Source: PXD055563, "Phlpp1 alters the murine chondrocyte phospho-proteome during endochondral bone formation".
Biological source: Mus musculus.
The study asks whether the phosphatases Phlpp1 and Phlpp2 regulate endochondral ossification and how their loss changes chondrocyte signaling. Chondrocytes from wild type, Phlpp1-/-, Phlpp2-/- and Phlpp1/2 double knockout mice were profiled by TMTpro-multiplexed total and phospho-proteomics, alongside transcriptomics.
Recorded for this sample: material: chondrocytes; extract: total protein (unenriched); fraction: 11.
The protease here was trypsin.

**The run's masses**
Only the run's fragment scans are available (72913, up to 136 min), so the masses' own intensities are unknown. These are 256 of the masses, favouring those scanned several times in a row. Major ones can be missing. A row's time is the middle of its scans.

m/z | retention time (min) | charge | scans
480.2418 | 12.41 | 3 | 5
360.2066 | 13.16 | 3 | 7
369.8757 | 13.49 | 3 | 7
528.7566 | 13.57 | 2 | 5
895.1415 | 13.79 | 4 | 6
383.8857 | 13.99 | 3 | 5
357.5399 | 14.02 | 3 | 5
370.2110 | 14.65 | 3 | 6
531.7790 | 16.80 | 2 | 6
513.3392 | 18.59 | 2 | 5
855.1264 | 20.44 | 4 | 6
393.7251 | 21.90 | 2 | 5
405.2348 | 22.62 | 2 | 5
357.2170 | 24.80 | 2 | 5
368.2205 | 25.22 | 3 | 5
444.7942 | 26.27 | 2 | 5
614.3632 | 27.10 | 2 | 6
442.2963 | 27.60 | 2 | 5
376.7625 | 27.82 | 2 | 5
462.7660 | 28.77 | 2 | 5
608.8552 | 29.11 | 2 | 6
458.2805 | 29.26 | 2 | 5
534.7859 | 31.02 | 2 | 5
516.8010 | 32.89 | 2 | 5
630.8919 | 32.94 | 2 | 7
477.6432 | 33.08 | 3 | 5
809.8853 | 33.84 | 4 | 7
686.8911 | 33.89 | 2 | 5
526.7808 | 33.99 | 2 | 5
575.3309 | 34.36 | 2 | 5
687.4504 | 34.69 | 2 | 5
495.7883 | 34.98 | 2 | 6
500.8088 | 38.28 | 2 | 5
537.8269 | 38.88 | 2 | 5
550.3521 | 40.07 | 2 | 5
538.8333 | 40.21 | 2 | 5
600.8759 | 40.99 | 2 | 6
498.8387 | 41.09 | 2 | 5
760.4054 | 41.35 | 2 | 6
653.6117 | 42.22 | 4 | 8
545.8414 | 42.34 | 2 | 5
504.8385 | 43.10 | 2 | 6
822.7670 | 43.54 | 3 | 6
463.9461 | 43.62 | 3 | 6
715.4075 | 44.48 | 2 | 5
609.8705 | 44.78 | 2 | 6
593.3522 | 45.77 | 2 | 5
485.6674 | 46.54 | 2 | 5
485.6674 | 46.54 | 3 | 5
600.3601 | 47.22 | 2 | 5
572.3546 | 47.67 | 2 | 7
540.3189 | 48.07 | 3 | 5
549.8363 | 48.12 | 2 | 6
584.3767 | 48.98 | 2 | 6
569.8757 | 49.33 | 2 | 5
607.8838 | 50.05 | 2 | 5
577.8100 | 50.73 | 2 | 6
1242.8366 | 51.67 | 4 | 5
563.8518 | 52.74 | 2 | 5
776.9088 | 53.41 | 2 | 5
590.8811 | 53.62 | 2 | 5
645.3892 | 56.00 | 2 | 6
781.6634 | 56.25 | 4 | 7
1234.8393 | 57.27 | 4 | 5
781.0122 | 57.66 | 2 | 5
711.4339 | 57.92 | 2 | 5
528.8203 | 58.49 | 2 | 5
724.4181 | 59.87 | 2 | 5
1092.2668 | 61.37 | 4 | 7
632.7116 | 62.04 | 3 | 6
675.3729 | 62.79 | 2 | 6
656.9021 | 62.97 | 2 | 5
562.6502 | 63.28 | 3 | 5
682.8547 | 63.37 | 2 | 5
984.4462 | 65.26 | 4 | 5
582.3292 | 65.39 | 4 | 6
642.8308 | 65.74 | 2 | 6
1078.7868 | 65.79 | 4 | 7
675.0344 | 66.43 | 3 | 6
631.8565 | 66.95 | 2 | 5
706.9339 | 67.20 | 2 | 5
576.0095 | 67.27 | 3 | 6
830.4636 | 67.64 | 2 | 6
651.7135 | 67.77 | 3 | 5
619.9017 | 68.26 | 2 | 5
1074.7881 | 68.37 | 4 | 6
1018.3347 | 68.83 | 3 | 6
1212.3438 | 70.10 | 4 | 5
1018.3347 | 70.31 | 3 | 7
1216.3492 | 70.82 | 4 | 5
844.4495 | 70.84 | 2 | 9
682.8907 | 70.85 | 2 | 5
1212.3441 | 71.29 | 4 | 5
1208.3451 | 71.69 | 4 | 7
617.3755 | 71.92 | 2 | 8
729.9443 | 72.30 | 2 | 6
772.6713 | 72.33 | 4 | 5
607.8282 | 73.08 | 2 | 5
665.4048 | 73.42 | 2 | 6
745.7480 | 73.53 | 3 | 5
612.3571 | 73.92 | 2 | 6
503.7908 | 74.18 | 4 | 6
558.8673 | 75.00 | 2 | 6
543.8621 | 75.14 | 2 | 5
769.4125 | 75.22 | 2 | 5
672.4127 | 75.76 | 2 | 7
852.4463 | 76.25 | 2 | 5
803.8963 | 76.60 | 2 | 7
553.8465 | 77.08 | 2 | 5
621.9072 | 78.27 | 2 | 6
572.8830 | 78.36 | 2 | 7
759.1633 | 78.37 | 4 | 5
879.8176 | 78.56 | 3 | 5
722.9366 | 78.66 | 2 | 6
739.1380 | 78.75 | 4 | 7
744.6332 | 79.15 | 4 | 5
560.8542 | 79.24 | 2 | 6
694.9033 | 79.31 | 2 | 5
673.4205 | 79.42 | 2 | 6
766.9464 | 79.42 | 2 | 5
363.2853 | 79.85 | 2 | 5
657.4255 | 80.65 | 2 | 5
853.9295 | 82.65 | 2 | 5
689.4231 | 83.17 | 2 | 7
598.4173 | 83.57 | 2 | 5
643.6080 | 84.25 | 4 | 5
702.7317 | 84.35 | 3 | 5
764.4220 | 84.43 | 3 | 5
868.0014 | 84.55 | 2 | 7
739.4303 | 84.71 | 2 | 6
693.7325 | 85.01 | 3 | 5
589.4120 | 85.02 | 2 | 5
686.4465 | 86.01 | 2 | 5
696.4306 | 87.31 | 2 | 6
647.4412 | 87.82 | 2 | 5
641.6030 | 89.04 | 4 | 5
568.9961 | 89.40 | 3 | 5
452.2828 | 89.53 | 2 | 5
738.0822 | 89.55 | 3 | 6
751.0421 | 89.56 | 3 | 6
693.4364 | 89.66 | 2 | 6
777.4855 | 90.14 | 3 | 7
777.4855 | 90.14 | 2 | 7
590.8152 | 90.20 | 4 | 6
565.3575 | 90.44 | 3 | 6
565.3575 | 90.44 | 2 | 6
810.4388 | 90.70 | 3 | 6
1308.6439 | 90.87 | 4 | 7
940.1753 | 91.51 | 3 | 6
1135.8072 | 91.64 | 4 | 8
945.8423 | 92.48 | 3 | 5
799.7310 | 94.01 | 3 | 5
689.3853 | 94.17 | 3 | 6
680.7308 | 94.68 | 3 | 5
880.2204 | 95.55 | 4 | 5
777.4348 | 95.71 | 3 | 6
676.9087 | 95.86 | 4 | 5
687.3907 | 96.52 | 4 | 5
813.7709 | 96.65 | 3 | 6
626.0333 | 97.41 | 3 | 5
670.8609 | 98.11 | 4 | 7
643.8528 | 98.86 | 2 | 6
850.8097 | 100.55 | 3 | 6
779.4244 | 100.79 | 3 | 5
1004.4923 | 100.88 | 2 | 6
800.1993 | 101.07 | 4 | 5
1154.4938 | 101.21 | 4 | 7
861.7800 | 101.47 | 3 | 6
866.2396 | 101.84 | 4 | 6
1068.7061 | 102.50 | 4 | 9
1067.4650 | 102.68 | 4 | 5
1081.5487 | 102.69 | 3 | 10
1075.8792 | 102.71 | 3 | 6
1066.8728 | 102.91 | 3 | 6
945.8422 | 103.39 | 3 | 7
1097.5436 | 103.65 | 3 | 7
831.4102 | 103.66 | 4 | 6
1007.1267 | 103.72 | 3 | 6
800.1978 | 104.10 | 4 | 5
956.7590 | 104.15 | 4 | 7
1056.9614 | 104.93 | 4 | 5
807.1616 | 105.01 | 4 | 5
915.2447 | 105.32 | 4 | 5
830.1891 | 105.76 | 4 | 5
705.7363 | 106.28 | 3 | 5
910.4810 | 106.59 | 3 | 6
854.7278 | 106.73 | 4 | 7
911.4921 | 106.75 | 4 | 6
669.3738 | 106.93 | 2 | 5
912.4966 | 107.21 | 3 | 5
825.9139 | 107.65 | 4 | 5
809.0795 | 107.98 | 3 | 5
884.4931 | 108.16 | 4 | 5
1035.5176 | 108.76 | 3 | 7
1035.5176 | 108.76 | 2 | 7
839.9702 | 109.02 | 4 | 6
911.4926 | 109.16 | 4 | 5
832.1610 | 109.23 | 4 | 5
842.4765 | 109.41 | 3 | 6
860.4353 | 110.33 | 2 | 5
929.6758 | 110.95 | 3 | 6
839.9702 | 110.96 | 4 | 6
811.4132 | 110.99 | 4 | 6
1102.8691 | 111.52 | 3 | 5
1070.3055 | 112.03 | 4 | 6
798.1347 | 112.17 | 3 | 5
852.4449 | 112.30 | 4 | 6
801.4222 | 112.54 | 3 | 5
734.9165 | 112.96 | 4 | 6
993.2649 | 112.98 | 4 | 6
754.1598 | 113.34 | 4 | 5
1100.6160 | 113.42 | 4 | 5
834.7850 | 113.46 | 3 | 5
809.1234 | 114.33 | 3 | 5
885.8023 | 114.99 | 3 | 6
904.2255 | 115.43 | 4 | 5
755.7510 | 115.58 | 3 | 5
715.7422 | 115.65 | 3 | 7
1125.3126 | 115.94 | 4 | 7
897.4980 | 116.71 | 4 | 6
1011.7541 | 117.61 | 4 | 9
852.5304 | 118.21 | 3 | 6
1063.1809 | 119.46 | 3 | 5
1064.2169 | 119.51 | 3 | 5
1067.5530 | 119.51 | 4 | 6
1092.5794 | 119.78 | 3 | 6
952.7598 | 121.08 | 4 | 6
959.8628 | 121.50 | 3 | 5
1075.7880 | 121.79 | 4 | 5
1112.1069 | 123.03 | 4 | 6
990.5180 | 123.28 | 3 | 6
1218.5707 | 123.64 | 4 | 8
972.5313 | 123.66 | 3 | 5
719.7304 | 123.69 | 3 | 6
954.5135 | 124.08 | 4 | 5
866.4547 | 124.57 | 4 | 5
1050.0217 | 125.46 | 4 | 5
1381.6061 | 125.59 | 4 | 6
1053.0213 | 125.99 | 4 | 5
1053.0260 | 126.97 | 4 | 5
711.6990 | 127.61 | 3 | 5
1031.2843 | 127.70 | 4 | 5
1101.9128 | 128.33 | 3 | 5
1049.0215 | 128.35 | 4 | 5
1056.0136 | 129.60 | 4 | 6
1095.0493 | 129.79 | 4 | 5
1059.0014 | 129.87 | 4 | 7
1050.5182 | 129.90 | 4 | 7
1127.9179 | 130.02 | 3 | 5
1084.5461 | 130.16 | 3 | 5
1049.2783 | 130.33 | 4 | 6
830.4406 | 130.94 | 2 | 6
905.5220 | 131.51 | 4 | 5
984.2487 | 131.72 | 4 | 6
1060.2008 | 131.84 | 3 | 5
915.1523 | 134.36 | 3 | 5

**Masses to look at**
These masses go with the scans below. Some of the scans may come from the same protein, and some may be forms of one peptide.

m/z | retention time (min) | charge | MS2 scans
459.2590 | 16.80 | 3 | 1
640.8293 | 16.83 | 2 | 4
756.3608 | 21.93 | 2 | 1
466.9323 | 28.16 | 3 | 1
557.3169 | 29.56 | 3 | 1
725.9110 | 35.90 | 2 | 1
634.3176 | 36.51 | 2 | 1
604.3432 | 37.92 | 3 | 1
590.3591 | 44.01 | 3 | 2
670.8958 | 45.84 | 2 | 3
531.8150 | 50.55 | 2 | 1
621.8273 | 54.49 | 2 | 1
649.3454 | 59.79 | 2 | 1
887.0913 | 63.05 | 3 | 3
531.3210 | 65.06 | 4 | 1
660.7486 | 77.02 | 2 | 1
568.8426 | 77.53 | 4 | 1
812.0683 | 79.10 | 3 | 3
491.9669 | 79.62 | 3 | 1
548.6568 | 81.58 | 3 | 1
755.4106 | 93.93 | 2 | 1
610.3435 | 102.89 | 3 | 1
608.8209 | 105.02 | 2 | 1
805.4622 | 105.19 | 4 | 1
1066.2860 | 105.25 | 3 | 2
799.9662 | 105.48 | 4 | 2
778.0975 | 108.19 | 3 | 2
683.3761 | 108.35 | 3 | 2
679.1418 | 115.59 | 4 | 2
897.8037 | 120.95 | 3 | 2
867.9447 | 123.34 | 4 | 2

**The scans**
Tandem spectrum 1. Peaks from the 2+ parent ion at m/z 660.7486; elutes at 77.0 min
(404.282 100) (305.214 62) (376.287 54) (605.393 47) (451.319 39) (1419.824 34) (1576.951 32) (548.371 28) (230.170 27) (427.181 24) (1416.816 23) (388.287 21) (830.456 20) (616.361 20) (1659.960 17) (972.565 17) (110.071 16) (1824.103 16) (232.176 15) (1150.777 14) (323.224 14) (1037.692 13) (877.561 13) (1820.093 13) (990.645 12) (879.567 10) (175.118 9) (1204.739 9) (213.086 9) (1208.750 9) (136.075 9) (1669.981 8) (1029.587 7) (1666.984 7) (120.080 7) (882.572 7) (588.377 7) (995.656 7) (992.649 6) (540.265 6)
Candidates, best first: no confident match
Some peaks fit a peptide that may have been co-isolated: [TMTpro]-VPDVDIK[TMTpro]GPK[TMTpro]/3 at m/z 660.75, with y1 451.319, y2 548.371, y3 605.393, b3 616.361, b5 830.456, y4 1037.692, y5 1150.777, y9 1576.951

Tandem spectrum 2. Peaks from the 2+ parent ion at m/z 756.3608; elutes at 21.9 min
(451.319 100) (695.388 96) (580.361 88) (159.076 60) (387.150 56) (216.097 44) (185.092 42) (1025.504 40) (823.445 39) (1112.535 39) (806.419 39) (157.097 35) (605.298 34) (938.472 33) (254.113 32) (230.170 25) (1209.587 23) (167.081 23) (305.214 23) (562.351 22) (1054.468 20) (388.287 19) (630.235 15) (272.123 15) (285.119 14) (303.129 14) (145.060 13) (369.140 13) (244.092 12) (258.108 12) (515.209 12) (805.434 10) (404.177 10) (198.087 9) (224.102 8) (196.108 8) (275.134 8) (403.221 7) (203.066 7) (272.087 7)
Candidates, best first: {"SAGSPSSDQDEK[TMTpro]": "99%"}
Protein: Protein PRRC2C (Prrc2c, Q3TLH4)
Assigned peaks: {"int. GS": 145.060, "int. SP-CO": 157.097, "b2": 159.076, "int. SP-H2O": 167.081, "int. SP": 185.092, "b3-H2O": 198.087, "int. SD": 203.066, "b3": 216.097, "int. DQ": 244.092, "int. SPS-H2O": 254.113, "int. SPS": 272.123, "a4": 275.134, "b4-H2O": 285.119, "b4": 303.129, "whole tag": 305.214, "int. PSSD": 387.150, "y1": 451.319, "int. PSSDQ": 515.209, "y2-H2O": 562.351, "y2": 580.361, "y8²⁺": 605.298, "int. PSSDQD": 630.235, "y3": 695.388, "y4-H2O": 805.434, "y4-NH3": 806.419, "y4": 823.445, "y5": 938.472, "y6": 1025.504, "y7": 1112.535, "y8": 1209.587}

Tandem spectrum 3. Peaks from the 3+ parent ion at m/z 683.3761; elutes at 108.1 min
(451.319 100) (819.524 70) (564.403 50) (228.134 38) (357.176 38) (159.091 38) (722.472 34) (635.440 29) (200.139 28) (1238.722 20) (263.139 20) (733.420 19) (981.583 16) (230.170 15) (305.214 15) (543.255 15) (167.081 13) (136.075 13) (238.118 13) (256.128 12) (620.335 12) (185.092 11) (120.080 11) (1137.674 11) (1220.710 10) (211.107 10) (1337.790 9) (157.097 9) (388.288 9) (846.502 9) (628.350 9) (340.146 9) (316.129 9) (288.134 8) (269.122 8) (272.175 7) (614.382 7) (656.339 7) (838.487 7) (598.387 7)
Candidates, best first: {"NLEWIAGGTWTPSALK[TMTpro]": "99%"}
Protein: Collagen alpha-2(VI) chain (Col6a2, Q02788)
Assigned peaks: {"int. PS-CO": 157.097, "imm W": 159.091, "int. PS-H2O": 167.081, "int. PS": 185.092, "a2": 200.139, "b2-NH3": 211.107, "b2": 228.134, "int. PSA-H2O": 238.118, "int. PSA": 256.128, "int. TW": 288.134, "whole tag": 305.214, "int. EW": 316.129, "b3-NH3": 340.146, "b3": 357.176, "y1": 451.319, "b4": 543.255, "y2": 564.403, "y3": 635.440, "b5": 656.339, "y4": 722.472, "y5": 819.524}

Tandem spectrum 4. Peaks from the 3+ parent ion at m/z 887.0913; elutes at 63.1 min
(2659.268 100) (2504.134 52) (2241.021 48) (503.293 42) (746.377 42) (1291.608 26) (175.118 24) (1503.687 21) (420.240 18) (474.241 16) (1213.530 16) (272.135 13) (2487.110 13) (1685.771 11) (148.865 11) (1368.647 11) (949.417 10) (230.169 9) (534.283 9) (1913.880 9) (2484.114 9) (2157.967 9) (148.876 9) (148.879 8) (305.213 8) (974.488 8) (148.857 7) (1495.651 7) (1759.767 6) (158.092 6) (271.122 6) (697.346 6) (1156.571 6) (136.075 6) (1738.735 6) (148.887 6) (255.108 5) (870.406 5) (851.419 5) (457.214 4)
Candidates, best first: {"[TMTpro]-N[Deamidated]NYATMRPDSTEIDQDTINR": "90%"}
Protein: Collagen alpha-2(VI) chain (Col6a2, Q02788)
Assigned peaks: {"imm Y": 136.075, "y1-NH3": 158.092, "y1": 175.118, "y2-NH3": 272.135, "whole tag": 305.213, "b1": 420.240, "y4": 503.293, "b2": 534.283, "b3": 697.346, "y6": 746.377, "b5-H2O": 851.419, "y8": 974.488, "b7": 1156.571, "y11": 1291.608, "b9": 1368.647, "y13": 1503.687, "b12": 1685.771, "b14": 1913.880, "parent": 2659.268}

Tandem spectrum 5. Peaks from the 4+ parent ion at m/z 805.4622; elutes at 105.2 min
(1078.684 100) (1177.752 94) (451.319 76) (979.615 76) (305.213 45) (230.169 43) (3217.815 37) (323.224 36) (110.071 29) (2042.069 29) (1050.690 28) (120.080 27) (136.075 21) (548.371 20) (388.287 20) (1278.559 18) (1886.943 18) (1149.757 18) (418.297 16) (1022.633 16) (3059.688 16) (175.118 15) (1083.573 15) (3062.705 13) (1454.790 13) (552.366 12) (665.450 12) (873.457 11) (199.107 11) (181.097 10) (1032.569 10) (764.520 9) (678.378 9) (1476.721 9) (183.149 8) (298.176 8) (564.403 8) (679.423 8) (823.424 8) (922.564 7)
Candidates, best first: {"[TMTpro]-K[TMTpro]QNVVPTVVAVGGDVDMDVLTK[TMTpro] and a sodium ion in place of a proton (+21.982 Da), position not fixed by the fragments": "40%", "something unlisted": "60%"}
Protein: Collagen alpha-2(VI) chain (Col6a2, Q02788), if the peptide is right
Assigned peaks: {"int. PT-H2O": 181.097, "int. PT": 199.107, "int. VPT": 298.176, "whole tag": 305.213, "y1": 451.319, "y2": 552.366, "y3": 665.450, "b7-H2O²⁺": 679.423, "y4": 764.520, "y13²⁺": 823.424, "b3": 979.615, "y6": 1032.569, "a4": 1050.690, "b4": 1078.684, "a5": 1149.757, "b5": 1177.752, "y17": 2042.069}

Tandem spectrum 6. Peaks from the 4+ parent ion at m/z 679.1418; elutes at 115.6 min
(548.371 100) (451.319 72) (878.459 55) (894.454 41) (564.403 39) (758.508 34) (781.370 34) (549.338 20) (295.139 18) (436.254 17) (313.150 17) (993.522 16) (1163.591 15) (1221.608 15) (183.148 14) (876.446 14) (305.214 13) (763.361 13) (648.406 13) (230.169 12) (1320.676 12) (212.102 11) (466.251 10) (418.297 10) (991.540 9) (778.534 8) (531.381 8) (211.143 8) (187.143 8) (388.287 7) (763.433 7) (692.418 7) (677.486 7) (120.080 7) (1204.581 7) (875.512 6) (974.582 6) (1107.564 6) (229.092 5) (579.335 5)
Candidates, best first: {"[TMTpro]-MEDTLVNNVPLPNTLPLPK[TMTpro]": "99%"}
Protein: Protein PRRC2C (Prrc2c, Q3TLH4)
Assigned peaks: {"int. PL-CO": 183.148, "int. PL": 211.143, "int. PN": 212.102, "int. NN": 229.092, "int. PNT-H2O": 295.139, "whole tag": 305.214, "int. PNT": 313.150, "b1": 436.254, "y1": 451.319, "y2": 548.371, "y4": 758.508, "b4-H2O": 763.361, "b4": 781.370, "b5-H2O": 876.446, "b5": 894.454, "b6": 993.522, "b7": 1107.564, "b8-NH3": 1204.581, "b8": 1221.608, "b9": 1320.676}

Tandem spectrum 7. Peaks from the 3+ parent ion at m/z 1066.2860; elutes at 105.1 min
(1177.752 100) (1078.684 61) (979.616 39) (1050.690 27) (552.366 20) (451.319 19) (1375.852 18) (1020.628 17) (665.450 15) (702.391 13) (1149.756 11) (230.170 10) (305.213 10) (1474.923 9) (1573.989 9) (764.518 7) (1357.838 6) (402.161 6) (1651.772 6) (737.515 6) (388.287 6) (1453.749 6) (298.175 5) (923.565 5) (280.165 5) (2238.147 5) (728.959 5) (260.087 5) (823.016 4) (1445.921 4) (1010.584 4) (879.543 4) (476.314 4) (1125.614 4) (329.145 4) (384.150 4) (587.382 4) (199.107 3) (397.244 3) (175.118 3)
Candidates, best first: {"[TMTpro]-K[TMTpro]QNVVPTVVAVGGDVDMDVLTK[TMTpro]": "99%"}
Protein: Collagen alpha-2(VI) chain (Col6a2, Q02788)
Assigned peaks: {"int. PT": 199.107, "int. VPT-H2O": 280.165, "int. VPT": 298.175, "whole tag": 305.213, "int. VGGD": 329.145, "int. VVPT": 397.244, "y1": 451.319, "y2": 552.366, "y3": 665.450, "b8-H2O²⁺": 728.959, "b1": 737.515, "y4": 764.518, "b10²⁺": 823.016, "y5": 879.543, "b3": 979.616, "y6": 1010.584, "a4": 1050.690, "b4": 1078.684, "y7": 1125.614, "a5": 1149.756, "b5": 1177.752, "b7-H2O": 1357.838, "b7": 1375.852, "y11": 1453.749, "b8": 1474.923, "b9": 1573.989}

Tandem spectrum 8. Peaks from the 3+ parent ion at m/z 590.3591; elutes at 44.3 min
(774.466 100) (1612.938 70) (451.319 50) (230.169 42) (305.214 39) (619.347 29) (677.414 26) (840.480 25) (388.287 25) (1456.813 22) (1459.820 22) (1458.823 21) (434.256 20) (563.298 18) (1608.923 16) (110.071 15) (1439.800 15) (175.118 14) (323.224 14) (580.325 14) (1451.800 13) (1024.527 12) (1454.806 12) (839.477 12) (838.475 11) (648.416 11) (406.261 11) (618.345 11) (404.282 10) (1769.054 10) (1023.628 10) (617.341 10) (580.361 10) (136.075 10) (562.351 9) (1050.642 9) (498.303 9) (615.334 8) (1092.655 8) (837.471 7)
Candidates, best first: {"[TMTpro]-EEK[TMTpro]PPEK[TMTpro]": "99%"}
Protein: Protein PRRC2C (Prrc2c, Q3TLH4)
Assigned peaks: {"whole tag": 305.214, "a1": 406.261, "b1": 434.256, "y1": 451.319, "b3²⁺": 498.303, "y2-H2O": 562.351, "b2": 563.298, "y2": 580.361, "y3": 677.414, "y4": 774.466, "b4": 1092.655, "parent": 1769.054}

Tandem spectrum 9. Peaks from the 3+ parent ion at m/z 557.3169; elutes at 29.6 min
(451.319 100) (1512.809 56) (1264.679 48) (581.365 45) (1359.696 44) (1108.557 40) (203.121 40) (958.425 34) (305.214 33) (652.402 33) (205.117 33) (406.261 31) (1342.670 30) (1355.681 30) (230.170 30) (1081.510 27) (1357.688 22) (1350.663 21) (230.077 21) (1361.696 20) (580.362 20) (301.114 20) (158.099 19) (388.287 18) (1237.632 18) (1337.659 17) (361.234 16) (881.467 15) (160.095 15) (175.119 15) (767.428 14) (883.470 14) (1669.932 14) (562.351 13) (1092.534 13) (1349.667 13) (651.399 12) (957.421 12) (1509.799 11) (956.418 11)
Candidates, best first: {"[TMTpro]-TPESTENRK[TMTpro]": "90%"}
Protein: Protein PRRC2C (Prrc2c, Q3TLH4)
Assigned peaks: {"whole tag": 305.214, "y3²⁺": 361.234, "b1": 406.261, "y1": 451.319, "y8": 1264.679, "parent": 1669.932}

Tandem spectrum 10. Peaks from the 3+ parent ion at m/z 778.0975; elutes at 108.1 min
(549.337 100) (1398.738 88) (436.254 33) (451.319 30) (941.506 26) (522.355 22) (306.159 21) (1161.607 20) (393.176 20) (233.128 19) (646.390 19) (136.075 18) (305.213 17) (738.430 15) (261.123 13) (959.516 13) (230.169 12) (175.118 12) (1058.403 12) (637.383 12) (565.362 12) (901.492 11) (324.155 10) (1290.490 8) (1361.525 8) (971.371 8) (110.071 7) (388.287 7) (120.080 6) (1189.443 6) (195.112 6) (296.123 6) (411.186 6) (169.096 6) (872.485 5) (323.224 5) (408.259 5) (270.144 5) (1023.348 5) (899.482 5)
Candidates, best first: {"[TMTpro]-MLPPESLVPYYTDAK[TMTpro]": "99%"}
Protein: Large ribosomal subunit protein uL15m (Mrpl15, Q9CPR5)
Assigned peaks: {"imm Y": 136.075, "int. PP": 195.112, "int. PY-CO": 233.128, "int. PY": 261.123, "whole tag": 305.213, "int. PPE": 324.155, "a1": 408.259, "int. PPES": 411.186, "b1": 436.254, "y1": 451.319, "y2": 522.355, "b2": 549.337, "y3": 637.383, "b3": 646.390, "y4": 738.430, "b5": 872.485, "y5": 901.492, "b6-H2O": 941.506, "b6": 959.516, "y7": 1161.607}

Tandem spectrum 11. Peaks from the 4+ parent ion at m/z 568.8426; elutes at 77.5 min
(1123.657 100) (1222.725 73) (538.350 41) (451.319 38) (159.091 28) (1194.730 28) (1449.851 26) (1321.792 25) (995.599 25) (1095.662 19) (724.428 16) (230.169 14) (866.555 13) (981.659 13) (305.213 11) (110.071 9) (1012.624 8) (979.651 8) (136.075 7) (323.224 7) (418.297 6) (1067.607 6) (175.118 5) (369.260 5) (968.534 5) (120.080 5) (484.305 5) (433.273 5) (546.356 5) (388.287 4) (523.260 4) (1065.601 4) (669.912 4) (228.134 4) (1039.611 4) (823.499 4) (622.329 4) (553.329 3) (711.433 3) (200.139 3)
Candidates, best first: {"[TMTpro]-K[TMTpro]EEQVVQVWSK[TMTpro]": "99%"}
Protein: Protein PRRC2C (Prrc2c, Q3TLH4)
Assigned peaks: {"imm W": 159.091, "int. QV-CO": 200.139, "int. QV": 228.134, "whole tag": 305.213, "b1²⁺": 369.260, "y1": 451.319, "y2": 538.350, "b4-H2O²⁺": 553.329, "y3": 724.428, "y4": 823.499, "b2": 866.555, "b3": 995.599, "a4": 1095.662, "b4": 1123.657, "a5": 1194.730, "b5": 1222.725, "b6": 1321.792, "b7": 1449.851}

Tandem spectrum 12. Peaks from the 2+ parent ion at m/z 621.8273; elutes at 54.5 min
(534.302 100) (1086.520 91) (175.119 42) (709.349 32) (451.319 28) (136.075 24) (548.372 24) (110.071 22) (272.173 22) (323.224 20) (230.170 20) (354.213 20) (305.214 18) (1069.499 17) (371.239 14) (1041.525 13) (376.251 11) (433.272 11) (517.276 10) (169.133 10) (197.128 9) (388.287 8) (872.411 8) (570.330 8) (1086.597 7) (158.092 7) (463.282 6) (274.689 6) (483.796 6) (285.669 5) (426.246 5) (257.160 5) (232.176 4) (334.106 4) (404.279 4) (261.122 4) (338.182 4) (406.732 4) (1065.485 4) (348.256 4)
Candidates, best first: {"[TMTpro]-EM[Oxidation]QPVYR": "85%", "something unlisted": "15%"}
Protein: Xyloside xylosyltransferase 1 (Xxylt1, Q3U4G3)
Assigned peaks: {"imm Y": 136.075, "y1-NH3": 158.092, "y1": 175.119, "whole tag": 305.214, "y2": 338.182, "y4-NH3": 517.276, "y4": 534.302, "b3": 709.349}

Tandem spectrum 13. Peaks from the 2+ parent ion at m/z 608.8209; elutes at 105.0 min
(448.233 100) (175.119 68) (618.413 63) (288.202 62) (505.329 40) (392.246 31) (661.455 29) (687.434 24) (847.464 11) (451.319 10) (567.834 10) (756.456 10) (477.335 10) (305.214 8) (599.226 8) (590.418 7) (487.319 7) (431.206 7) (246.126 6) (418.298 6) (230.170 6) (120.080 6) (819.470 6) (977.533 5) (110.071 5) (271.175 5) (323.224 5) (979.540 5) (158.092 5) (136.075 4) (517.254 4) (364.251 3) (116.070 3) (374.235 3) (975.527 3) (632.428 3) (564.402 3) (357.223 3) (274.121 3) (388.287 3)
Candidates, best first: {"[TMTpro]-SILC[Trioxidation]C[Carbamidomethyl]LR": "80%", "[TMTpro]-SLLC[Trioxidation]C[Carbamidomethyl]IR": "10%"}
Mass alone cannot separate the I and L versions.
Protein: Prostaglandin E synthase 3 (Ptges3, Q9R0Q7)
Assigned peaks (best match): {"y1-NH3": 158.092, "y1": 175.119, "int. C[Carbamidomethyl]L-CO": 246.126, "y2-NH3": 271.175, "int. C[Carbamidomethyl]L": 274.121, "y2": 288.202, "whole tag": 305.214, "a1": 364.251, "b1": 392.246, "y3-NH3": 431.206, "y3": 448.233, "a2": 477.335, "b2-H2O": 487.319, "b2": 505.329, "a3": 590.418, "y4": 599.226, "b3": 618.413}

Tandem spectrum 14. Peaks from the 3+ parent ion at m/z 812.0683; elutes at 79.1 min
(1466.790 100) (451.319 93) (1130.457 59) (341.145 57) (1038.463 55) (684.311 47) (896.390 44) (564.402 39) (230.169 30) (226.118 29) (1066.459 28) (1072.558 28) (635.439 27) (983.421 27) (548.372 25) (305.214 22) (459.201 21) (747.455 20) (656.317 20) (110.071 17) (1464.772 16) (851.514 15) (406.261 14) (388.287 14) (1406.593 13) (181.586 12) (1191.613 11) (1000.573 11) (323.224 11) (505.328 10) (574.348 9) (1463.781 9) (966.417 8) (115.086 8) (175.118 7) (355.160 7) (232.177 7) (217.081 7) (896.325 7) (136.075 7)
Candidates, best first: {"[Acetyl]-MERPQPDSM[Oxidation]PQDLSEALK[TMTpro]": "99%"}
Protein: Heme oxygenase 1 (Hmox1, P14901)
Assigned peaks: {"int. SE": 217.081, "int. PQ": 226.118, "whole tag": 305.214, "int. QPD": 341.145, "y1": 451.319, "b3": 459.201, "y2": 564.402, "y3": 635.439, "a5": 656.317, "b5": 684.311, "y4-NH3": 747.455, "y5": 851.514, "b7": 896.390, "b8": 983.421, "b9-CH4SO": 1066.459, "b9": 1130.457, "b12-CH4SO": 1406.593}

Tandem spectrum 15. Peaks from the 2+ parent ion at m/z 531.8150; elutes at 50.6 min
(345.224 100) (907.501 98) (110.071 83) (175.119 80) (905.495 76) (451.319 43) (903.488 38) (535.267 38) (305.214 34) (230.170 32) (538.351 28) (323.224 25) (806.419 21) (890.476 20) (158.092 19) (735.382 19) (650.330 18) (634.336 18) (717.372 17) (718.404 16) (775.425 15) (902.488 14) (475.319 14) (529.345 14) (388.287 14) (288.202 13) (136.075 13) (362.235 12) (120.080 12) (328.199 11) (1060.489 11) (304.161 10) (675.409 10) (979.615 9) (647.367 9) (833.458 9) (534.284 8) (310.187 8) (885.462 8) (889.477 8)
Candidates, best first: {"[TMTpro]-GLQDGLR": "99%"}
Protein: Guanine nucleotide-binding protein-like 1 (Gnl1, P36916)
Assigned peaks: {"y1-NH3": 158.092, "y1": 175.119, "y2": 288.202, "whole tag": 305.214, "y3-NH3": 328.199, "y3": 345.224, "b1": 362.235, "b2": 475.319, "b4": 718.404, "b5": 775.425}

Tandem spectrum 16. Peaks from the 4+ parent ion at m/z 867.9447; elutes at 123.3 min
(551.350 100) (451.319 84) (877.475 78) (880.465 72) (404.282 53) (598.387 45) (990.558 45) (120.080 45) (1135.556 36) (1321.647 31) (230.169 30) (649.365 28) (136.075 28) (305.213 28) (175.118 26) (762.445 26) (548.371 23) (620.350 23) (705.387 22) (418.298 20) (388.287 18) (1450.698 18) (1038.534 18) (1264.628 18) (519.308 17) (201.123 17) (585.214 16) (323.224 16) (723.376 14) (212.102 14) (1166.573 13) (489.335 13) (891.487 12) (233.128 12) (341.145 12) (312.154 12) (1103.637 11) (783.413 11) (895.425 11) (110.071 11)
Candidates, best first: {"[TMTpro]-VFPNEEDLTDLQVTIEGPEGTPYAGGLFR": "90%"}
Protein: Ubiquitin-conjugating enzyme E2 S (Ube2s, Q921J4)
Assigned peaks: {"imm F": 120.080, "imm Y": 136.075, "y1": 175.118, "int. VT": 201.123, "int. PN": 212.102, "whole tag": 305.213, "int. PNE": 341.145, "b1": 404.282, "b2": 551.350, "int. PNEED": 585.214, "y6": 620.350, "b4": 762.445, "y7": 783.413, "y8": 880.465, "b5": 891.487, "y10": 1038.534, "b7": 1135.556, "y12": 1264.628, "y13": 1321.647, "y14": 1450.698}
Apparently also in the isolation window: [TMTpro]-ALC[Carbamidomethyl]LDLLELNTTNEVFK[TMTpro]/3 at m/z 867.82, with y1 451.319, b2 489.335, y2 598.387, b3 649.365, b5 877.475, b6 990.558, b7 1103.637

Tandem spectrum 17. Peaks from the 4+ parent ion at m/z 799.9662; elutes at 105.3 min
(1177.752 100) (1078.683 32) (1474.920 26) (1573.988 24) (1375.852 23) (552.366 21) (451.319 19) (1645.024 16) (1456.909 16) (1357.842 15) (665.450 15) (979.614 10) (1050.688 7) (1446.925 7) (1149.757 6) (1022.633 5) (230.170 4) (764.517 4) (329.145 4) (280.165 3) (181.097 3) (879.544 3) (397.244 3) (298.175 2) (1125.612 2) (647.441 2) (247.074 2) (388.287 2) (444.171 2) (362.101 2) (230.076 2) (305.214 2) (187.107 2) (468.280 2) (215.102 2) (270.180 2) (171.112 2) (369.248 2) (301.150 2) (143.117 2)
Same neutral mass as scan 7, at another charge and at about the same time. Recurring here: that scan's b8, b9, y1, y2, y3, y4, y5 and y7.
Candidates, best first: {"[TMTpro]-K[TMTpro]QNVVPTVVAVGGDVDMDVLTK[TMTpro]": "99%"}
Protein: Collagen alpha-2(VI) chain (Col6a2, Q02788)
Assigned peaks: {"int. VA-CO": 143.117, "int. VA": 171.112, "int. DV-CO": 187.107, "int. DV": 215.102, "int. GGD": 230.076, "int. DM": 247.074, "int. VVA": 270.180, "int. VPT-H2O": 280.165, "int. VPT": 298.175, "whole tag": 305.214, "int. VGGD": 329.145, "int. DMD": 362.101, "int. VVAV": 369.248, "int. VVPT": 397.244, "y1": 451.319, "int. PTVVA": 468.280, "y2": 552.366, "y3-H2O": 647.441, "y3": 665.450, "y4": 764.517, "y5": 879.544, "b3": 979.614, "a4": 1050.688, "b4": 1078.683, "y7": 1125.612, "a5": 1149.757, "b5": 1177.752, "b7-H2O": 1357.842, "b7": 1375.852, "a8": 1446.925, "b8-H2O": 1456.909, "b8": 1474.920, "b9": 1573.988, "b10": 1645.024}

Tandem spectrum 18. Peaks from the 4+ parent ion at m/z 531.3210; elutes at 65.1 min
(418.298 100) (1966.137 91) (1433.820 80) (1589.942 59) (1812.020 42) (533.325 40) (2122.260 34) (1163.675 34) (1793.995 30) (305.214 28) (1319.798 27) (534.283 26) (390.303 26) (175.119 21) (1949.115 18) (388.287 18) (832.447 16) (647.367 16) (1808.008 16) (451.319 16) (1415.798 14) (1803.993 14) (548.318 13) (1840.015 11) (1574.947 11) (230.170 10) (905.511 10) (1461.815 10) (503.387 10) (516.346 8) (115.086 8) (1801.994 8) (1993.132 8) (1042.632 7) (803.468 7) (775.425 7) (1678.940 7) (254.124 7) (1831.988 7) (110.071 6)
Candidates, best first: {"[TMTpro]-IDNRPLEK[TMTpro]PYIR": "99%"}
Protein: Protein PRRC2C (Prrc2c, Q3TLH4)
Assigned peaks: {"y1": 175.119, "whole tag": 305.214, "a1": 390.303, "b1": 418.298, "b2": 533.325, "y4": 548.318, "b3": 647.367, "b4": 803.468, "y8": 1319.798, "b8": 1574.947, "y10": 1589.942, "parent": 2122.260}

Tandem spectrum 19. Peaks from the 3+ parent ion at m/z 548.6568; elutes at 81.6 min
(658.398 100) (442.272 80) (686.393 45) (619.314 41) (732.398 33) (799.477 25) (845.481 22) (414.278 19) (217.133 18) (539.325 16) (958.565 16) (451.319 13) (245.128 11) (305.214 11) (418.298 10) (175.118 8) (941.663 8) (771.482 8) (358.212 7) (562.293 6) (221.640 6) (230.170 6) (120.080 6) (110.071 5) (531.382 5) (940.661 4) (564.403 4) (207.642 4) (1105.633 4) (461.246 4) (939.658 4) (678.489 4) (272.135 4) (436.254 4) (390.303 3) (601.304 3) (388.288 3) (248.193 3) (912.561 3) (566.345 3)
Candidates, best first: {"[TMTpro]-HPFLLLGTTANR": "99%"}
Protein: Mannose-1-phosphate guanylyltransferase regulatory subunit alpha (Gmppa, Q922H4)
Assigned peaks: {"imm H": 110.071, "imm F": 120.080, "y1": 175.118, "int. PF-CO": 217.133, "b1²⁺": 221.640, "int. PF": 245.128, "y2-NH3": 272.135, "whole tag": 305.214, "int. PFL": 358.212, "a1": 414.278, "b1": 442.272, "y4": 461.246, "b2": 539.325, "y5": 562.293, "y6-H2O": 601.304, "y6": 619.314, "a3": 658.398, "b3": 686.393, "y7": 732.398, "a4": 771.482, "b4": 799.477, "y8": 845.481, "b5": 912.561, "y9": 958.565, "y10": 1105.633}

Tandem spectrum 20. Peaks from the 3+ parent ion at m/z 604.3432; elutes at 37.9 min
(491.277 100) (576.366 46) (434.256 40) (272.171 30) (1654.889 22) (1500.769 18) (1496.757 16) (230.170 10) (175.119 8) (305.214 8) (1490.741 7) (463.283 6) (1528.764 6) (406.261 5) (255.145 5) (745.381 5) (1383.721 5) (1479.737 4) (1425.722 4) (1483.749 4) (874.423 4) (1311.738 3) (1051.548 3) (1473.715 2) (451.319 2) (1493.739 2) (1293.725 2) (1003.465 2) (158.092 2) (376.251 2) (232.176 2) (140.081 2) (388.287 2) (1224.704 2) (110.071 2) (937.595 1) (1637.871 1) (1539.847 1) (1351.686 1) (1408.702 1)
Candidates, best first: {"[TMTpro]-AK[TMTpro]EEGTSVEPR": "99%"}
Protein: Probable C-mannosyltransferase DPY19L4 (Dpy19l4, A2AJQ3)
Assigned peaks: {"y1-NH3": 158.092, "y1": 175.119, "y2-NH3": 255.145, "y2": 272.171, "whole tag": 305.214, "b1": 376.251, "y7": 745.381, "y8": 874.423, "b3": 937.595, "y9": 1003.465, "b6": 1224.704, "b7-H2O": 1293.725, "b7": 1311.738, "b9": 1539.847}

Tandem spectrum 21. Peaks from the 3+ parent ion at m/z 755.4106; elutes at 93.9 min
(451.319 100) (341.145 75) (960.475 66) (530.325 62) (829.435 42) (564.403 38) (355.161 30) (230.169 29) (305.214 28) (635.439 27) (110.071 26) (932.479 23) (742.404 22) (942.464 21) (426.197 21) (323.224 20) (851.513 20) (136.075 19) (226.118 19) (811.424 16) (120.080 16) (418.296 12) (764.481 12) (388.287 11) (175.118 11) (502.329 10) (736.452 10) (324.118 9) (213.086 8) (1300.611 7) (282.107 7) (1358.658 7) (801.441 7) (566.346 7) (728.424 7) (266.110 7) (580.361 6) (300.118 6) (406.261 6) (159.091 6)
Against scan 14, this peptide measures about 169.97 Da lighter. Shared peaks include scan 14's y1, y2, y3 and y5. Moved by the same mass: that scan's b9 to 960.475 (b6 here).
Candidates, best first: {"[TMTpro]-PQPDSMPQDLSEALK[TMTpro]": "99%"}
Protein: Heme oxygenase 1 (Hmox1, P14901)
Assigned peaks: {"int. PD": 213.086, "int. QP": 226.118, "int. PDS-H2O": 282.107, "int. PDS": 300.118, "whole tag": 305.214, "int. QPD": 341.145, "y1": 451.319, "a2": 502.329, "b2": 530.325, "y2": 564.403, "y3": 635.439, "b4": 742.404, "y4": 764.481, "a5": 801.441, "b5-H2O": 811.424, "b5": 829.435, "y5": 851.513, "a6": 932.479, "b6-H2O": 942.464, "b6": 960.475, "b9": 1300.611}

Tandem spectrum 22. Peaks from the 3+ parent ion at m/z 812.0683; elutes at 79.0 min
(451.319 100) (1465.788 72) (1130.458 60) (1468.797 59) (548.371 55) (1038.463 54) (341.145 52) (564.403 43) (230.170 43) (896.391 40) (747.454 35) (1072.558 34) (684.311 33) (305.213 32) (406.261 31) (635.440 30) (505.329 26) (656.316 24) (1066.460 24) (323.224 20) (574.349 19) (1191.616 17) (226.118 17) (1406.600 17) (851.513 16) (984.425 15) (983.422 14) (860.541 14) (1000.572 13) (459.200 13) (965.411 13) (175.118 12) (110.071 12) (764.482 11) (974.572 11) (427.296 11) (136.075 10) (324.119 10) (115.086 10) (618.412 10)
The same precursor as scan 14 and at about the same time. Recurring here: scan 14's b5, b7, b8, b9, y1, y2, y3 and y5.
Candidates, best first: {"[Acetyl]-MERPQPDSM[Oxidation]PQDLSEALK[TMTpro]": "99%"}
Protein: Heme oxygenase 1 (Hmox1, P14901)
Assigned peaks: {"whole tag": 305.213, "int. QPD": 341.145, "y1": 451.319, "b3": 459.200, "y2": 564.403, "y3-NH3": 618.412, "y3": 635.440, "a5": 656.316, "b5": 684.311, "y4-NH3": 747.454, "y4": 764.482, "y5": 851.513, "b7": 896.391, "b8-H2O": 965.411, "b8": 983.422, "b8 isotope": 984.425, "b9-CH4SO": 1066.460, "b9": 1130.458, "b12-CH4SO": 1406.600}

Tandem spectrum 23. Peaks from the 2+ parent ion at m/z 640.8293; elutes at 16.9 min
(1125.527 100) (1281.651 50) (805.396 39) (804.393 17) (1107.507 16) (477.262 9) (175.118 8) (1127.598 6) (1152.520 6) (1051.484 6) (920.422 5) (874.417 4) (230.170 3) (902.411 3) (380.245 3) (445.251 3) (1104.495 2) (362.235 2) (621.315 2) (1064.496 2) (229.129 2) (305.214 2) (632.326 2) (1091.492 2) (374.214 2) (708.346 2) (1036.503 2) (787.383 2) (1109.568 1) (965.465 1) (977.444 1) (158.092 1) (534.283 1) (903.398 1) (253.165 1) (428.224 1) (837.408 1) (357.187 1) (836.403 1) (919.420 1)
Candidates, best first: {"[TMTpro]-GN[Deamidated]GSSQAGAAR": "99%"}
Protein: Ras-related protein Rab-21 (Rab21, P35282)
Assigned peaks: {"y1-NH3": 158.092, "y1": 175.118, "y2-NH3": 229.129, "whole tag": 305.214, "y4-NH3": 357.187, "b1": 362.235, "y4": 374.214, "y5-NH3": 428.224, "y5": 445.251, "b2": 477.262, "b3": 534.283, "b4": 621.315, "b5": 708.346, "y9": 804.393, "b6": 836.403, "b6 isotope": 837.408, "y10": 919.420}

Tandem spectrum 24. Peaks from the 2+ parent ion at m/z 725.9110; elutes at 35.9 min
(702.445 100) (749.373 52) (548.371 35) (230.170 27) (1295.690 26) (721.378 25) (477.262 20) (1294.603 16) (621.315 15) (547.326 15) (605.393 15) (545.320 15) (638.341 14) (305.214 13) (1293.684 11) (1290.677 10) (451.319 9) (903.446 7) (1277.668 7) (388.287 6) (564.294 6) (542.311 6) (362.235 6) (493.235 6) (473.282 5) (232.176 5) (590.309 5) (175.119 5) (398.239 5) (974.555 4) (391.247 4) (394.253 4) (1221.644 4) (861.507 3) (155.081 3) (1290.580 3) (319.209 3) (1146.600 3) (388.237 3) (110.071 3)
Candidates, best first: {"[TMTpro]-GDSGQPGPK[TMTpro]": "99%"}
Protein: Collagen alpha-2(VI) chain (Col6a2, Q02788)
Assigned peaks: {"int. PG": 155.081, "whole tag": 305.214, "b1": 362.235, "y1": 451.319, "b2": 477.262, "y2": 548.371, "b3": 564.294, "y3": 605.393, "b4": 621.315, "y4": 702.445, "a5": 721.378, "b5": 749.373, "b7": 903.446, "y7": 974.555}

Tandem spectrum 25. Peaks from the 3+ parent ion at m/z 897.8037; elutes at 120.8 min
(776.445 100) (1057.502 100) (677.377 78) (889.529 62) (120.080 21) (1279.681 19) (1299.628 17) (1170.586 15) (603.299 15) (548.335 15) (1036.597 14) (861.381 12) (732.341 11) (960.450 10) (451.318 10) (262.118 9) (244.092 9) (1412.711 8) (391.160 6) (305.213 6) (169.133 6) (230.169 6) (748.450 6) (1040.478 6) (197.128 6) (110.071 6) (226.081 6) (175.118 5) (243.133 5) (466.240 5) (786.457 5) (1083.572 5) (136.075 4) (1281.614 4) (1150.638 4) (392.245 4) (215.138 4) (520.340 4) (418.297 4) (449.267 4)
Candidates, best first: {"[TMTpro]-SGVEVLFNELEIPVEEHSFGR": "99%"}
Protein: Unconventional myosin-Ib (Myo1b, P46735)
Assigned peaks: {"imm H": 110.071, "imm F": 120.080, "int. PV-CO": 169.133, "y1": 175.118, "int. PV": 197.128, "int. EL-CO": 215.138, "int. NE-H2O": 226.081, "int. EL": 243.133, "int. NE": 244.092, "int. FN": 262.118, "whole tag": 305.213, "int. FNE": 391.160, "b1": 392.245, "b2": 449.267, "y4": 466.240, "a3": 520.340, "b3": 548.335, "y5": 603.299, "b4": 677.377, "y6": 732.341, "a5": 748.450, "b5": 776.445, "y7": 861.381, "b6": 889.529, "y8": 960.450, "b7": 1036.597, "y9-NH3": 1040.478, "y9": 1057.502, "b8": 1150.638, "y10": 1170.586, "b9": 1279.681, "y11-H2O": 1281.614, "y11": 1299.628, "y12": 1412.711}

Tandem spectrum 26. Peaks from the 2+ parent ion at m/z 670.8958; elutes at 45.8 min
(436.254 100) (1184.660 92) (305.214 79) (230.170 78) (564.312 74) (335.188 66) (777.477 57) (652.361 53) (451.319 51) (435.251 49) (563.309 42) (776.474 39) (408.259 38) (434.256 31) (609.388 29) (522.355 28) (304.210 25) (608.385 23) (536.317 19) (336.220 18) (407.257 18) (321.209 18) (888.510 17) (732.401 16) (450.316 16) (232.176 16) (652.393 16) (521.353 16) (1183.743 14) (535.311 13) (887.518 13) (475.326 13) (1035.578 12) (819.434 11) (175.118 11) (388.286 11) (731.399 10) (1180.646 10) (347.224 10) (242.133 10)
Candidates, best first: {"[TMTpro]-MQPASAK[TMTpro]": "99%"}
Protein: Prostaglandin E synthase 3 (Ptges3, Q9R0Q7)
Assigned peaks: {"whole tag": 305.214, "a1": 408.259, "b1": 436.254, "y1": 451.319, "y2": 522.355, "a2": 536.317, "b2": 564.312, "y3": 609.388, "b4": 732.401, "y5": 777.477, "b5": 819.434, "y6-H2O": 887.518, "y6-NH3": 888.510}

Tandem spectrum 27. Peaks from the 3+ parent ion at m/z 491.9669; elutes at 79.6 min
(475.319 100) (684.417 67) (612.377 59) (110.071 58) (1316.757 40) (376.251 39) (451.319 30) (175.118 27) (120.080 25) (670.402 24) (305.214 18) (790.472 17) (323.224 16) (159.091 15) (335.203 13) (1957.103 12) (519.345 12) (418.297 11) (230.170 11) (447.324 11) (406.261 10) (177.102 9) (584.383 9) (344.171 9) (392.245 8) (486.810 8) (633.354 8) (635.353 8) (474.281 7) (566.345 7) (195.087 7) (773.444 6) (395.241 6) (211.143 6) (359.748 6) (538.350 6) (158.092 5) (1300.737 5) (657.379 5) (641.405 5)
Candidates, best first: {"[TMTpro]-TIRDPILWR": "99%"}
Protein: F-box only protein 4 (Fbxo4, Q8CHQ0)
Assigned peaks: {"y1-NH3": 158.092, "imm W": 159.091, "y1": 175.118, "whole tag": 305.214, "y2-NH3": 344.171, "b1": 406.261, "y3": 474.281, "b2": 519.345, "y5": 684.417, "b4-NH3": 773.444, "b4": 790.472}

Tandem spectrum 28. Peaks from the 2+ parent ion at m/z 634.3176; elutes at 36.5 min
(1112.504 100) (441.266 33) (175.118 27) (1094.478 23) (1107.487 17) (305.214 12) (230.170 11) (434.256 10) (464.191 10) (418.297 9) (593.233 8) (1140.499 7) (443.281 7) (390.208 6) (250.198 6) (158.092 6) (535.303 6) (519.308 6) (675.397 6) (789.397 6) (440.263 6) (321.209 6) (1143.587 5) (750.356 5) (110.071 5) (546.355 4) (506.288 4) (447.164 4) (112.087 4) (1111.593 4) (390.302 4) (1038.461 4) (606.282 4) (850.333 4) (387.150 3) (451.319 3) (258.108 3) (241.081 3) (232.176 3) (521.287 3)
Candidates, best first: {"[TMTpro]-LQEEC[Carbamidomethyl]ER": "99%"}
Protein: Mitotic spindle assembly checkpoint protein MAD1 (Mad1l1, Q9WTX8)
Assigned peaks: {"imm R-NH3": 112.087, "y1-NH3": 158.092, "y1": 175.118, "whole tag": 305.214, "int. QEE": 387.150, "a1": 390.302, "b1": 418.297, "y3-NH3": 447.164, "y3": 464.191, "b2": 546.355, "y4": 593.233, "b3": 675.397, "y6": 850.333}

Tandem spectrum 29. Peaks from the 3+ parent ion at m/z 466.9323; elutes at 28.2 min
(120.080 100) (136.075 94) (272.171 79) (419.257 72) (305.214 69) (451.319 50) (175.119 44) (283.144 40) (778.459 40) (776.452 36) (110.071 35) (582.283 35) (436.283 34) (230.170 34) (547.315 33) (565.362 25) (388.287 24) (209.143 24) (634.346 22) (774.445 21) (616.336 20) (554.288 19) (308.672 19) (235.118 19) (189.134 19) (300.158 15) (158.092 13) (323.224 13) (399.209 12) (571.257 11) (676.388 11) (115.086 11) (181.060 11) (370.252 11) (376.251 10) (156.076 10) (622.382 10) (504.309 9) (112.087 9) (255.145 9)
Candidates, best first: {"[TMTpro]-NQSAENK[TMTpro]": "98%"}
Protein: Phosphatidylserine lipase ABHD16A (Abhd16a, Q9Z1Q2)
Assigned peaks: {"whole tag": 305.214, "b1": 419.257, "y1": 451.319, "b2": 547.315, "y2": 565.362, "b3-H2O": 616.336, "b3": 634.346, "y3-H2O": 676.388}

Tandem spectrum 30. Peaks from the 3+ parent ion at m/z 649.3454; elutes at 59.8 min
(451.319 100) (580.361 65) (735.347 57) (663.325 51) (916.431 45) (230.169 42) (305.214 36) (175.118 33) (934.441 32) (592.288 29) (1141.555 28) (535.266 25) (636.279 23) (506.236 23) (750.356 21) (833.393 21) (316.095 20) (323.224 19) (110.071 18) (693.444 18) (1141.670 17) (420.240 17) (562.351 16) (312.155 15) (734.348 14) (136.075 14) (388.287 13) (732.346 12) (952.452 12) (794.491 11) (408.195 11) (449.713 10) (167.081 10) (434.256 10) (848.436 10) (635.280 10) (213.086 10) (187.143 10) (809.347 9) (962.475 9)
Candidates, best first: {"[TMTpro]-DN[Deamidated]GASTTAETLEK[TMTpro]": "99%"}
Protein: Junction-mediating and -regulatory protein (Jmy, Q9QXM1)
Assigned peaks: {"whole tag": 305.214, "b1": 420.240, "y1": 451.319, "b2": 535.266, "y2-H2O": 562.351, "y2": 580.361, "b3": 592.288, "b4": 663.325, "y3": 693.444, "b5-H2O": 732.346, "b5": 750.356, "y4": 794.491, "b6-H2O": 833.393, "b7-H2O": 934.441, "b7": 952.452}

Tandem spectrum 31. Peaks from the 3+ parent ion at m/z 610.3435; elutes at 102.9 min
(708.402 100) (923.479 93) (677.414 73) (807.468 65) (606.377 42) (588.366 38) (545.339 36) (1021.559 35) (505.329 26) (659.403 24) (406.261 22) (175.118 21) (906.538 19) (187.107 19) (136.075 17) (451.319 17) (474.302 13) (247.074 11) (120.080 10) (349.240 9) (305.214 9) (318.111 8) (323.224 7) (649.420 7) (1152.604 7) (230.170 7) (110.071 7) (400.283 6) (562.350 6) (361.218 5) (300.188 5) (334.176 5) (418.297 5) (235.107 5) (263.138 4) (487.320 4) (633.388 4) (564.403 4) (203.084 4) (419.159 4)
Candidates, best first: no reliable match

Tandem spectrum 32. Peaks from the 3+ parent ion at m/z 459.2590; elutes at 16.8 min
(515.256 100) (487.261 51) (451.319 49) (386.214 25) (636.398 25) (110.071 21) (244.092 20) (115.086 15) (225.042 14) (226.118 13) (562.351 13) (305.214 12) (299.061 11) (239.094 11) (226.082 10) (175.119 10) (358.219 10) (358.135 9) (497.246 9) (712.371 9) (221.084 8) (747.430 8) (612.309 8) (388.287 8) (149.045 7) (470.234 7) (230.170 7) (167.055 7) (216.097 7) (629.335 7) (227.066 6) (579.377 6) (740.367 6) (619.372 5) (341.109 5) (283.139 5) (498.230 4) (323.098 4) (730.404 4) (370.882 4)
Candidates, best first: {"RGTAEPQGQK[TMTpro]": "99%"}
Protein: Phosphatidylserine lipase ABHD16A (Abhd16a, Q9Z1Q2)
Assigned peaks: {"int. PQ": 226.118, "int. PQG": 283.139, "whole tag": 305.214, "a4": 358.219, "b4": 386.214, "y1": 451.319, "y6-NH3²⁺": 487.261, "b5-H2O": 497.246, "b5-NH3": 498.230, "b5": 515.256, "y2-NH3": 562.351, "y2": 579.377, "b6": 612.309, "y3-NH3": 619.372, "y3": 636.398, "a7": 712.371, "b7": 740.367, "y4-NH3": 747.430}

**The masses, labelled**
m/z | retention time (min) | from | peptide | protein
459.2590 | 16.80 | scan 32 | RGTAEPQGQK[TMTpro] | Abhd16a
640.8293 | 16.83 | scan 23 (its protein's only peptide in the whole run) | [TMTpro]-GN[Deamidated]GSSQAGAAR | Rab21 (rests on one peptide)
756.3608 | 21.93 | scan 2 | SAGSPSSDQDEK[TMTpro] | Prrc2c
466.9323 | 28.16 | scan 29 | [TMTpro]-NQSAENK[TMTpro] | Abhd16a
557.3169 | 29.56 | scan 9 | [TMTpro]-TPESTENRK[TMTpro] | Prrc2c
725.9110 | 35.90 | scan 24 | [TMTpro]-GDSGQPGPK[TMTpro] | Col6a2
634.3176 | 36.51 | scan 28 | [TMTpro]-LQEEC[Carbamidomethyl]ER | Mad1l1
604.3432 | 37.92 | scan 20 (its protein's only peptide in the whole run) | [TMTpro]-AK[TMTpro]EEGTSVEPR | Dpy19l4 (rests on one peptide)
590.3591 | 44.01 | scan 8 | [TMTpro]-EEK[TMTpro]PPEK[TMTpro] | Prrc2c
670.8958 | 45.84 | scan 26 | [TMTpro]-MQPASAK[TMTpro] | Ptges3
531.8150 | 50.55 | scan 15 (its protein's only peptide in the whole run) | [TMTpro]-GLQDGLR | Gnl1 (rests on one peptide)
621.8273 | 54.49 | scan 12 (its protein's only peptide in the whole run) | [TMTpro]-EM[Oxidation]QPVYR | Xxylt1 (rests on one peptide)
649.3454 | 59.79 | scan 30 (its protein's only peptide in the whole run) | [TMTpro]-DN[Deamidated]GASTTAETLEK[TMTpro] | Jmy (rests on one peptide)
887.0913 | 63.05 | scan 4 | [TMTpro]-N[Deamidated]NYATMRPDSTEIDQDTINR | Col6a2
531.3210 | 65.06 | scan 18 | [TMTpro]-IDNRPLEK[TMTpro]PYIR | Prrc2c
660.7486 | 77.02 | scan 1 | unknown | -
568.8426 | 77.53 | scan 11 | [TMTpro]-K[TMTpro]EEQVVQVWSK[TMTpro] | Prrc2c
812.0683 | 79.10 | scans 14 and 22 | [Acetyl]-MERPQPDSM[Oxidation]PQDLSEALK[TMTpro] | Hmox1
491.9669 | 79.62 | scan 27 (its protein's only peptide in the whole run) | [TMTpro]-TIRDPILWR | Fbxo4 (rests on one peptide)
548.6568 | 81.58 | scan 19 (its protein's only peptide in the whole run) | [TMTpro]-HPFLLLGTTANR | Gmppa (rests on one peptide)
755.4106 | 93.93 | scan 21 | [TMTpro]-PQPDSMPQDLSEALK[TMTpro] | Hmox1
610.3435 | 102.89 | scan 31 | unknown | -
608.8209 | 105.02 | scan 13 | [TMTpro]-SILC[Trioxidation]C[Carbamidomethyl]LR (I or L uncertain) | Ptges3
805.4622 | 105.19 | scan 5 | [TMTpro]-K[TMTpro]QNVVPTVVAVGGDVDMDVLTK[TMTpro] + a sodium ion in place of a proton (+21.982 Da) (site open) (only a guess) | Col6a2, if the peptide is right
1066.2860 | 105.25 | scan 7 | [TMTpro]-K[TMTpro]QNVVPTVVAVGGDVDMDVLTK[TMTpro] | Col6a2
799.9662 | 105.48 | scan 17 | [TMTpro]-K[TMTpro]QNVVPTVVAVGGDVDMDVLTK[TMTpro] | Col6a2
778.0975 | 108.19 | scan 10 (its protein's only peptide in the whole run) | [TMTpro]-MLPPESLVPYYTDAK[TMTpro] | Mrpl15 (rests on one peptide)
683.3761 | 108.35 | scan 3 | NLEWIAGGTWTPSALK[TMTpro] | Col6a2
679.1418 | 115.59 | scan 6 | [TMTpro]-MEDTLVNNVPLPNTLPLPK[TMTpro] | Prrc2c
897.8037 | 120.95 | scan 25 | [TMTpro]-SGVEVLFNELEIPVEEHSFGR | Myo1b
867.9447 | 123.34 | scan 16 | [TMTpro]-VFPNEEDLTDLQVTIEGPEGTPYAGGLFR | Ube2s

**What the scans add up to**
- Scans 2, 6, 8, 9, 11 and 18: 6 peptides of Protein PRRC2C (Prrc2c, Q3TLH4). These scans cover residues 186-197, 358-366, 1107-1113, 1286-1297, 1674-1684 and 2160-2178 of its 2846 residues.
- Scans 3, 4, 7, 17 and 24: 4 peptides of Collagen alpha-2(VI) chain (Col6a2, Q02788). These scans cover residues 229-248, 514-522, 708-723 and 981-1002 of its 1034 residues. Scan 5 may belong here too.
- Scans 13 and 26: 2 peptides of Prostaglandin E synthase 3 (Ptges3, Q9R0Q7). These scans cover residues 1-7 and 72-78 of its 160 residues.
- Scans 14, 21 and 22: 2 peptides of Heme oxygenase 1 (Hmox1, P14901). These scans cover residues 1-18 of its 289 residues.
- Scans 29 and 32: 2 peptides of Phosphatidylserine lipase ABHD16A (Abhd16a, Q9Z1Q2). These scans cover residues 137-143 and 271-280 of its 558 residues.